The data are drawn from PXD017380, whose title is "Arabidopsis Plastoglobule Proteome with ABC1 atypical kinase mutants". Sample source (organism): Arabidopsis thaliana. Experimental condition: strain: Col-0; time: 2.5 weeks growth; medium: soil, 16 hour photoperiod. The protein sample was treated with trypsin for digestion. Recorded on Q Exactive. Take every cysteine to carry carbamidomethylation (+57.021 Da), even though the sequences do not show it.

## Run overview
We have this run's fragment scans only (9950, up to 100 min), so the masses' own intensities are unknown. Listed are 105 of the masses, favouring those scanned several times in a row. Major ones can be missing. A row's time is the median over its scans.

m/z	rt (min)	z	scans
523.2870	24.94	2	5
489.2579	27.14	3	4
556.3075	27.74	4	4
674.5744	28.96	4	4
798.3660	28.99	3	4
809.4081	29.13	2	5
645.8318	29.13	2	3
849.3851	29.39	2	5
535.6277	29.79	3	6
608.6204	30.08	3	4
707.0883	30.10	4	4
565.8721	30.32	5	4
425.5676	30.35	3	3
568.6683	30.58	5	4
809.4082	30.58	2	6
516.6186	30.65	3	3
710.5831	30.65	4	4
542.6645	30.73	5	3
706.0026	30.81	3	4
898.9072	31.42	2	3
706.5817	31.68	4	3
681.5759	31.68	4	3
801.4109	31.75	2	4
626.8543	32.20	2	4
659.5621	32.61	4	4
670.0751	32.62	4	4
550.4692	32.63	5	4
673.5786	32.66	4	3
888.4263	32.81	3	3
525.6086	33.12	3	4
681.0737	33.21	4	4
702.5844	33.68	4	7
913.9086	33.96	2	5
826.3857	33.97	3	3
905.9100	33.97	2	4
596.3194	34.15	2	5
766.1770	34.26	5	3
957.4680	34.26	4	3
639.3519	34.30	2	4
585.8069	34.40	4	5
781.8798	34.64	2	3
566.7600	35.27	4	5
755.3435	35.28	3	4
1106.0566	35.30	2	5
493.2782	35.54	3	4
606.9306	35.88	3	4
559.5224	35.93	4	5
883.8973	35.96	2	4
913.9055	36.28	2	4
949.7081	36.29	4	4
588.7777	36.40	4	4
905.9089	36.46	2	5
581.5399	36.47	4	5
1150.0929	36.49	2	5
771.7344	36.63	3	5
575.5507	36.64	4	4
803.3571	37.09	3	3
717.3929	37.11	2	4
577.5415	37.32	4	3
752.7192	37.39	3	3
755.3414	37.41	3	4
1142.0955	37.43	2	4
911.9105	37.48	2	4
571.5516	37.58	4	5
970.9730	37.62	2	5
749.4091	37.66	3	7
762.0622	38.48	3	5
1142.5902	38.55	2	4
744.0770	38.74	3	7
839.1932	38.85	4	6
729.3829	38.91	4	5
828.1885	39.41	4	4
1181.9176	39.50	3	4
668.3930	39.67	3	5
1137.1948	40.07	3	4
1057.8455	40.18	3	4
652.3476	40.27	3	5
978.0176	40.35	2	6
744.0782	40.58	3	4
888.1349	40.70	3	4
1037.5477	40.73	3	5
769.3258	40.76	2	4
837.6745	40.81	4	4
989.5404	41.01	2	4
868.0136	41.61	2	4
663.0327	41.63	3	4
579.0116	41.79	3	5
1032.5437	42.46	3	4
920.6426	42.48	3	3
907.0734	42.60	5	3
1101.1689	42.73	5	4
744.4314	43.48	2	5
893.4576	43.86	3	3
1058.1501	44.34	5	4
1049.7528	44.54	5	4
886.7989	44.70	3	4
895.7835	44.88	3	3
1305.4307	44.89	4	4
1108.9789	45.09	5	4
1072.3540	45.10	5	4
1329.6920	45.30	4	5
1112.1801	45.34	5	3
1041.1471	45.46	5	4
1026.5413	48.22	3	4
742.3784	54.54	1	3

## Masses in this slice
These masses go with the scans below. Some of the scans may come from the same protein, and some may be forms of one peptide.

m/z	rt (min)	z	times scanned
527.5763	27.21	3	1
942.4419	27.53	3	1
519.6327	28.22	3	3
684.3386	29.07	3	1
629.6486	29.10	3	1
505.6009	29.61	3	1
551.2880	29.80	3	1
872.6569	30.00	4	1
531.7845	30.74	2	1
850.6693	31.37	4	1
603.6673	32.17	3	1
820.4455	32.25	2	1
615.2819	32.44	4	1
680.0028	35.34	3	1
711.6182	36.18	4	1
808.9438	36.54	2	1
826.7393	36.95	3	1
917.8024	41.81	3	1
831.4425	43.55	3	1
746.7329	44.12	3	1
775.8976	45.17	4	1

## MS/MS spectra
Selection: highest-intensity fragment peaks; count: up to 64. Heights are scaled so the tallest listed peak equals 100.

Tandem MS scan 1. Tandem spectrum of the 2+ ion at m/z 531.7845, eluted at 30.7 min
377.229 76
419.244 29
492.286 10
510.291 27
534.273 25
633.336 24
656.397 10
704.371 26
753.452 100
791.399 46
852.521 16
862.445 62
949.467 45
Assigned peaks:
  862.445 y8
  791.399 b8
  949.467 y9
  419.244 y3
  704.371 y6
  534.273 y4
  633.336 y5
Best candidate: LSASAVDFPR, almost certain, 99%
Protein: Carotenoid 9,10(9',10')-cleavage dioxygenase 1 (CCD1, O65572)

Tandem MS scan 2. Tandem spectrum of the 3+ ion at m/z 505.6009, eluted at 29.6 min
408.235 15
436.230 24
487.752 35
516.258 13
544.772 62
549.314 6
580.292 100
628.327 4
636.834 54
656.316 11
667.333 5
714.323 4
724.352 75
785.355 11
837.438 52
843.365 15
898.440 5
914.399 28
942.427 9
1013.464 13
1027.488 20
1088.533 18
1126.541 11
Assigned peaks:
  580.292 y11^2+
  724.352 y6
  544.772 y10^2+
  636.834 y12^2+
  837.438 y7
  487.752 y8^2+
  1088.533 y10
  516.258 y9^2+
  667.333 y5
  628.327 y12-NH3^2+
Best candidate: EILAGGHLGYEEVK, almost certain, 99%
Protein: Anthranilate phosphoribosyltransferase (At1g70570, F4I5H7)

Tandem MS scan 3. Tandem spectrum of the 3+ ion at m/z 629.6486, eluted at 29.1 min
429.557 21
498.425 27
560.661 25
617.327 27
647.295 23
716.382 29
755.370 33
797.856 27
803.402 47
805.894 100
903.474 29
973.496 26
Assigned peaks:
  805.894 y14^2+
  755.370 y13^2+
  716.382 y6
  617.327 y5
Best candidate: YITAENENHVVELEAR, highly likely, 90%
Protein: Tocopherol cyclase, chloroplastic (VTE1, Q94FY7)

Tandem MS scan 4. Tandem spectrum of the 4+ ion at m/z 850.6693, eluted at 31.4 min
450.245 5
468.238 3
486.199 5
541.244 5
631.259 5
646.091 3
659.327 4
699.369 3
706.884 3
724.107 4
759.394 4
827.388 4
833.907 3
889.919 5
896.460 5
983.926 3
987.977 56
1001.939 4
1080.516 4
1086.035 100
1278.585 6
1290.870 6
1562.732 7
Assigned peaks:
  1086.035 y19^2+
  987.977 y17^2+
  1562.732 y13
  889.919 y15^2+
  896.460 y7
  631.259 b6
  759.394 y6
  827.388 b8
Best candidate: TAEDDVPVSTTIPVPVSESVVEHDHPEEEKK, highly likely, 90%
Protein: Dehydrin COR47 (COR47, P31168)

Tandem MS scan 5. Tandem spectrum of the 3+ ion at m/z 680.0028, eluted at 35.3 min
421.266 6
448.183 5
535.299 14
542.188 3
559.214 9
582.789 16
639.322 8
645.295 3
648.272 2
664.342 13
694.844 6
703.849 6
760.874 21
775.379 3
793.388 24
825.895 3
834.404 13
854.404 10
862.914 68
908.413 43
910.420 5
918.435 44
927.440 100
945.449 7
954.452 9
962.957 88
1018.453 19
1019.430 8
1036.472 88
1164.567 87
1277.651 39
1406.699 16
Assigned peaks:
  927.440 y15^2+
  962.957 y16^2+
  1036.472 y8
  1164.567 y9
  862.914 y14^2+
  918.435 y15-H2O^2+
  908.413 y7
  1277.651 y10
  793.388 y6
  760.874 y12^2+
  1018.453 y8-H2O
  1406.699 y11
  582.789 y9^2+
  535.299 y4
  834.404 y13^2+
  664.342 y5
  854.404 y14-NH3^2+
  954.452 y16-NH3^2+
  639.322 y10^2+
  694.844 y11-H2O^2+
  703.849 y11^2+
  448.183 internal EGFN
  825.895 y13-NH3^2+
  775.379 y6-H2O
Best candidate: LAEGFNELKQDEENFVR, almost certain, 99%
Protein: Violaxanthin de-epoxidase, chloroplastic (VDE1, Q39249)

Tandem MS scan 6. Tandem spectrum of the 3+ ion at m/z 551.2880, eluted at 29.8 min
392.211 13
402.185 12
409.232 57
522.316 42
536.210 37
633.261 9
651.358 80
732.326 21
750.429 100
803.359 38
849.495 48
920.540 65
Assigned peaks:
  750.429 y6
  651.358 y5
  920.540 y8
  409.232 y3
  849.495 y7
  522.316 y4
  803.359 b8
  536.210 b5
  732.326 b7
  392.211 y3-NH3
  633.261 b6
Best candidate: TM(ox)SAEPVAVVELPHR, almost certain, 99%
Protein: Carotenoid 9,10(9',10')-cleavage dioxygenase 1 (CCD1, O65572)

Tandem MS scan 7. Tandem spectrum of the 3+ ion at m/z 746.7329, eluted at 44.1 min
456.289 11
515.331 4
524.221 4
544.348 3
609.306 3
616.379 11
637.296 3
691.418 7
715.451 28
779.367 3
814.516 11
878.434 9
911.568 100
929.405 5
Assigned peaks:
  911.568 y8
  715.451 y6
  616.379 y5
  456.289 y8^2+
  814.516 y7
  929.405 b7
  515.331 y4
  524.221 b4
  609.306 a5
  637.296 b5
Best candidate: FFNDIYELEGVPVVTVQLR, highly likely, 90%
Protein: Zeta-carotene desaturase, chloroplastic/chromoplastic (ZDS1, Q38893)

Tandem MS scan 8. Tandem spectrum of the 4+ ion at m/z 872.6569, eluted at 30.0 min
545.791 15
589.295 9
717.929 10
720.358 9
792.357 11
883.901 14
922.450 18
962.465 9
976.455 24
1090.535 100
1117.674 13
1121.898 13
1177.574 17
Assigned peaks:
  1090.535 y10
  976.455 b17^2+
  922.450 y8
  1177.574 y11
  792.357 b13^2+
  720.358 y6
  589.295 y11^2+
Best candidate: (ac)-AEEYKNNVPEHETPTVATEESPATTTEVTDR, about even, 60%
Protein: Dehydrin COR47 (COR47, P31168), if the peptide is right

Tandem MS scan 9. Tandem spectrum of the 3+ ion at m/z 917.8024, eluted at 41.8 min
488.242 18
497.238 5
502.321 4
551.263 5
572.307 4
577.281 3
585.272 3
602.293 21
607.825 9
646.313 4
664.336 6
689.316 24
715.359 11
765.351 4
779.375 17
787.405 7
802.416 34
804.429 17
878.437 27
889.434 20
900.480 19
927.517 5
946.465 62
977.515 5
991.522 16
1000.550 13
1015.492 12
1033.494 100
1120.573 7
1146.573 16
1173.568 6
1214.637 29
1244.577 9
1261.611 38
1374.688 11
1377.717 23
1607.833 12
Assigned peaks:
  1033.494 y10
  946.465 y9
  1261.611 y12
  802.416 y7
  1214.637 b12
  689.316 internal PEAYLD
  1377.717 b13
  602.293 y5
  889.434 y8
  900.480 b9-NH3
  488.242 y4
  804.429 b8
  1146.573 y11
  1015.492 y10-H2O
  1374.688 y13
  1244.577 y12-NH3
  787.405 b8-NH3
  497.238 b5
  585.272 y5-NH3
Best candidate: PIDNGPPILPEAYLDISGSSINPSER, highly likely, 90%
Protein: V-type proton ATPase subunit B2 (VHA-B2, Q9SZN1) (or a close relative)

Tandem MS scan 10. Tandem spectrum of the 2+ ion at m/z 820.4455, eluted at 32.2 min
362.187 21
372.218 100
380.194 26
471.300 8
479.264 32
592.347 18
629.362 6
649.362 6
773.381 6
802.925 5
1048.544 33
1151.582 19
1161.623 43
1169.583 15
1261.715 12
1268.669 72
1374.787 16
Assigned peaks:
  372.218 y4
  1268.669 b12
  1161.623 y12
  1048.544 y11
  479.264 b4
  380.194 b3
  362.187 b3-H2O
  1151.582 b11-H2O
  592.347 b5
  1169.583 b11
  471.300 y5
  629.362 y7
  649.362 b6
Best candidate: HELVLGNTFSAVPGAK, highly likely, 90%
Protein: Tocopherol cyclase, chloroplastic (VTE1, Q94FY7)

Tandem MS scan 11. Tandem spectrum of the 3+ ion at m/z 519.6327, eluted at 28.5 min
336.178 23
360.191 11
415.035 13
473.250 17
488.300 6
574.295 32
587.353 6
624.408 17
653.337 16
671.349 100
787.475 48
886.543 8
Assigned peaks:
  671.349 y6
  787.475 b7
  574.295 y5
  336.178 y6^2+
  624.408 b6
  473.250 y4
  653.337 y6-H2O
  360.191 internal PVY
  886.543 b8
Best candidate: ISVKPVYVPTSPNR, highly likely, 90%
Protein: Tocopherol cyclase, chloroplastic (VTE1, Q94FY7)

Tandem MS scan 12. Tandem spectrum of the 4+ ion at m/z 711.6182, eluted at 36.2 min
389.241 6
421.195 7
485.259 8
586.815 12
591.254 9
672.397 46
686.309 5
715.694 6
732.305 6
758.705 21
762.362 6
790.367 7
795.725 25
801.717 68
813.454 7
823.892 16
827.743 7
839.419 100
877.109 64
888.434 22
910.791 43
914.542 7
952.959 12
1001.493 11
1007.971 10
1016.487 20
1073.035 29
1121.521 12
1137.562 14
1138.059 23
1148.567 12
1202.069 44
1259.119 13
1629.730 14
Assigned peaks:
  839.419 y21^3+
  801.717 y20^3+
  877.109 y22^3+
  672.397 y6
  1202.069 y20^2+
  910.791 y23^3+
  1073.035 y18^2+
  1138.059 y19^2+ isotope
  758.705 y19^3+
  1016.487 y17^2+
  823.892 y14^2+
  1629.730 y14-NH3
  1137.562 y19^2+
  586.815 y10^2+
  1007.971 y17-NH3^2+
  485.259 internal LLEE
  914.542 y8
  715.694 y18^3+
  389.241 y3
Best candidate: ITLLEELQEKTEEDEENKPSVIEK, almost certain, 99%
Protein: Dehydrin COR47 (COR47, P31168)

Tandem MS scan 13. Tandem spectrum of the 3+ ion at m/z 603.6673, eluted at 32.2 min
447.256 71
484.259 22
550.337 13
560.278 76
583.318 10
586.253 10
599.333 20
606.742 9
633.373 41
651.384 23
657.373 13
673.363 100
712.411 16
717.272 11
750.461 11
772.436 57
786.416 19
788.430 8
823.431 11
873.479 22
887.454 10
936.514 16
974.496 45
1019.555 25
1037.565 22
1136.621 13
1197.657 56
Assigned peaks:
  673.363 y6
  560.278 y5
  772.436 y7
  1197.657 y11
  1019.555 b10-H2O
  651.384 internal PKPNLT
  873.479 y8
  1037.565 b10
  599.333 y11^2+
  936.514 b9
  550.337 internal PKPNL
  1136.621 b11
  823.431 b8
Best candidate: GSEIPKPNLTVLDAQAR, highly likely, 90%
Protein: Anthranilate phosphoribosyltransferase (At1g70570, F4I5H7)

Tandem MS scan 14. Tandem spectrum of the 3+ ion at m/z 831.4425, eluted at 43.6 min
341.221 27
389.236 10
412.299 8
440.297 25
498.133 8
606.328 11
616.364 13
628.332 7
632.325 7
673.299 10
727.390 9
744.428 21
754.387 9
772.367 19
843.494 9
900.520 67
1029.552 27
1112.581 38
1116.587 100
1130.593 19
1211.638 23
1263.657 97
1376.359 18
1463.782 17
Assigned peaks:
  1116.587 y10
  1263.657 y11
  900.520 y8
  1112.581 b13-H2O
  1029.552 b12
  341.221 b4
  1211.638 b14-H2O
  744.428 y6
  1130.593 b13
  1463.782 b16
  616.364 y5
  389.236 y3
  727.390 y6-NH3
  843.494 y7
  632.325 y11^2+
Best candidate: AGVLVGTGM(ox)GGLTVFSEGVQNLIEK, highly likely, 90%
Protein: 3-oxoacyl-[acyl-carrier-protein] synthase I, chloroplastic (KAS1, P52410)

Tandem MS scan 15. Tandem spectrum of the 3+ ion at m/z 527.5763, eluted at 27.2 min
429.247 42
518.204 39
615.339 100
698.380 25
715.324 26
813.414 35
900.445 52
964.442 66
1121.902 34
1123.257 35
Assigned peaks:
  615.339 y6
  964.442 y9
  900.445 y9-CH4SO
  429.247 y4
  518.204 b5
  813.414 y8-CH4SO
  698.380 y7-CH4SO
Best candidate: SLDSDVSDM(ox)SVNAPK, highly likely, 90%
Protein: Zeta-carotene desaturase, chloroplastic/chromoplastic (ZDS1, Q38893)

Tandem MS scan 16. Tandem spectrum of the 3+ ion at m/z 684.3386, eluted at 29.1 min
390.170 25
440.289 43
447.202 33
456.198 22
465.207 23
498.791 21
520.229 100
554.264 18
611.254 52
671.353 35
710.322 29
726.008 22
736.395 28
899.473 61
Assigned peaks:
  520.229 b9^2+
  899.473 y8
  611.254 b5
  671.353 y12^2+
  447.202 b8-H2O^2+
  710.322 b6
  736.395 y7
  390.170 b7-H2O^2+
  456.198 b8^2+
Best candidate: RDHSDVSNQLYANYAIGK, highly likely, 90%
Protein: V-type proton ATPase subunit B2 (VHA-B2, Q9SZN1)

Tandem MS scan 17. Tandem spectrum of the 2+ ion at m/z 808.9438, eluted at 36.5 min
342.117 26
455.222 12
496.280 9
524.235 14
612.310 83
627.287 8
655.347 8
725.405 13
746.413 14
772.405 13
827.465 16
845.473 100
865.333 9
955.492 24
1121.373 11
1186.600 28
Assigned peaks:
  845.473 b9
  1186.600 b12
  827.465 b9-H2O
  746.413 b8
  772.405 y7
Best candidate: KLSSSATAVPDELSLV, about even, 60%
Protein: Zeta-carotene desaturase, chloroplastic/chromoplastic (ZDS1, Q38893), if the peptide is right

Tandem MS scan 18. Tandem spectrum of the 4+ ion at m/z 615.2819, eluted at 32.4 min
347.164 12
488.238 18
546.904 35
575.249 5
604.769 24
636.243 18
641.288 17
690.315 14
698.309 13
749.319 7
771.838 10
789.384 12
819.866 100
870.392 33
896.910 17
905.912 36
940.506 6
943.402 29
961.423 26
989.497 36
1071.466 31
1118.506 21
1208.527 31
Assigned peaks: -
Best candidate: no peptide assigned

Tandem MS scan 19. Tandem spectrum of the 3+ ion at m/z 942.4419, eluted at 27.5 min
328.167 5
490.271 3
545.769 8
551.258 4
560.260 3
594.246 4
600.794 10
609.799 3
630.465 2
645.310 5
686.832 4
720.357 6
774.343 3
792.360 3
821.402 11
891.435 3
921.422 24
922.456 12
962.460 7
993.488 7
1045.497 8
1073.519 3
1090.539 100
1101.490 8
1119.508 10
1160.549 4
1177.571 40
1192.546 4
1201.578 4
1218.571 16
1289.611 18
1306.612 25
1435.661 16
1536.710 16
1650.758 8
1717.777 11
Assigned peaks:
  1090.539 y10
  1177.571 y11
  1306.612 y12
  921.422 b8
  1289.611 b12
  1435.661 y13
  1536.710 y14
  1218.571 b11
  922.456 y8
  1717.777 b16-H2O
  821.402 y7
  600.794 b11-H2O^2+
  1119.508 b10
  545.769 y10^2+
  1101.490 b10-H2O
  993.488 y9
  720.357 y6
  645.310 b12^2+
  328.167 b3
  551.258 b10-H2O^2+
  1192.546 y22-NH3^2+
  1160.549 y11-NH3
  686.832 b13-H2O^2+
  1073.519 y10-NH3
  490.271 y4
  609.799 b11^2+
  560.260 b10^2+
Best candidate: NNVPEHETPTVATEESPATTTEVTDR, almost certain, 98%
Protein: Dehydrin COR47 (COR47, P31168)

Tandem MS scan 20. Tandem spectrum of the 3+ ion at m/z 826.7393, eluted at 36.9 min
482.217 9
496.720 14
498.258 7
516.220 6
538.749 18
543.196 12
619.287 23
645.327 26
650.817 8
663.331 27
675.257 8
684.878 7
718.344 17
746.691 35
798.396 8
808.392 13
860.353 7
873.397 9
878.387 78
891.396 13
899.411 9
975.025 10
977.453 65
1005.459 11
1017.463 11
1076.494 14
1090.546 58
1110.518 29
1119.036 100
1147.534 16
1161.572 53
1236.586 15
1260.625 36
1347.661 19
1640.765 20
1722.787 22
Assigned peaks:
  1119.036 y20^2+
  878.387 y7
  977.453 y8
  1090.546 y9
  1161.572 y10
  1110.518 y20-NH3^2+
  619.287 y5
  1722.787 y15-NH3
  718.344 y6
  482.217 y4
  498.258 internal PGLTE
Best candidate: QLPGLTETYENAALVCVHYDGK, highly likely, 90%
Protein: Tocopherol cyclase, chloroplastic (VTE1, Q94FY7)

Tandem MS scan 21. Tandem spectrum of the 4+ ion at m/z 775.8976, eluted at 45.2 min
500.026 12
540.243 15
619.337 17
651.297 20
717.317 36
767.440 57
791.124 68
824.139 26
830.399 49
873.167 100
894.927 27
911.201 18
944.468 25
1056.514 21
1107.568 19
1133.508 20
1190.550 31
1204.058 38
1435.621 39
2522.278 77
Assigned peaks:
  830.399 y14^2+
  717.317 y12^2+
  1190.550 y10
  894.927 y15^2+
  944.468 y16^2+
  1133.508 y9
  651.297 y11-NH3^2+
  540.243 y4
Best candidate: VAIIGAGLAGMSTAVELLDQGHEVDIYDSR, about even, 60%
Protein: Zeta-carotene desaturase, chloroplastic/chromoplastic (ZDS1, Q38893), if the peptide is right

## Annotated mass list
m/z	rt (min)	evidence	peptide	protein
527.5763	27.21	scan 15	SLDSDVSDM(ox)SVNAPK	ZDS1
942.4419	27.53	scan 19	NNVPEHETPTVATEESPATTTEVTDR	COR47
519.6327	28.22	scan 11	ISVKPVYVPTSPNR	VTE1
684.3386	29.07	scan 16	RDHSDVSNQLYANYAIGK	VHA-B2
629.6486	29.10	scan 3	YITAENENHVVELEAR	VTE1
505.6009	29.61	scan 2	EILAGGHLGYEEVK	Anthranilate phosphoribosyltransferase (F4I5H7)
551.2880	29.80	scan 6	TM(ox)SAEPVAVVELPHR	CCD1
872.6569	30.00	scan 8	(ac)-AEEYKNNVPEHETPTVATEESPATTTEVTDR (uncertain)	COR47, if the peptide is right
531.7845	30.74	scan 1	LSASAVDFPR	CCD1
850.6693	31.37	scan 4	TAEDDVPVSTTIPVPVSESVVEHDHPEEEKK	COR47
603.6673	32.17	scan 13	GSEIPKPNLTVLDAQAR	Anthranilate phosphoribosyltransferase (F4I5H7)
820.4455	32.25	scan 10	HELVLGNTFSAVPGAK	VTE1
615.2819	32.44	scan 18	no label	-
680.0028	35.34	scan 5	LAEGFNELKQDEENFVR	VDE1
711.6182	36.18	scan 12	ITLLEELQEKTEEDEENKPSVIEK	COR47
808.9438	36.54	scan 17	KLSSSATAVPDELSLV (uncertain)	ZDS1, if the peptide is right
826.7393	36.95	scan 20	QLPGLTETYENAALVCVHYDGK	VTE1
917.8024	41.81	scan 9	PIDNGPPILPEAYLDISGSSINPSER	VHA-B2 (or a close relative)
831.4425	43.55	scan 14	AGVLVGTGM(ox)GGLTVFSEGVQNLIEK	KAS1
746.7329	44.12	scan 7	FFNDIYELEGVPVVTVQLR	ZDS1
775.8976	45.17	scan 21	VAIIGAGLAGMSTAVELLDQGHEVDIYDSR (uncertain)	ZDS1, if the peptide is right

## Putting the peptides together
- Scans 1 and 6: 2 peptides of Carotenoid 9,10(9',10')-cleavage dioxygenase 1 (CCD1, O65572). These scans cover residues 394-403 and 503-517 of its 538 residues.
- Scans 2 and 13: 2 peptides of Anthranilate phosphoribosyltransferase (At1g70570, F4I5H7). These scans cover residues 87-103 and 225-238 of its 632 residues.
- Scans 3, 10, 11 and 20: 4 peptides of Tocopherol cyclase, chloroplastic (VTE1, Q94FY7). These scans cover residues 60-73, 165-180, 327-348 and 370-385 of its 488 residues.
- Scans 4, 12 and 19: 3 peptides of Dehydrin COR47 (COR47, P31168). These scans cover residues 7-32, 80-103 and 154-184 of its 265 residues. Scan 8 may belong here too.
- Scans 7 and 15: 2 peptides of Zeta-carotene desaturase, chloroplastic/chromoplastic (ZDS1, Q38893). These scans cover residues 28-42 and 355-373 of its 558 residues. Scans 17 and 21 may belong here too.
- Scans 9 and 16: 2 peptides of V-type proton ATPase subunit B2 (VHA-B2, Q9SZN1). These scans cover residues 111-136 and 390-407 of its 487 residues. 1 of the peptides could also come from a close relative.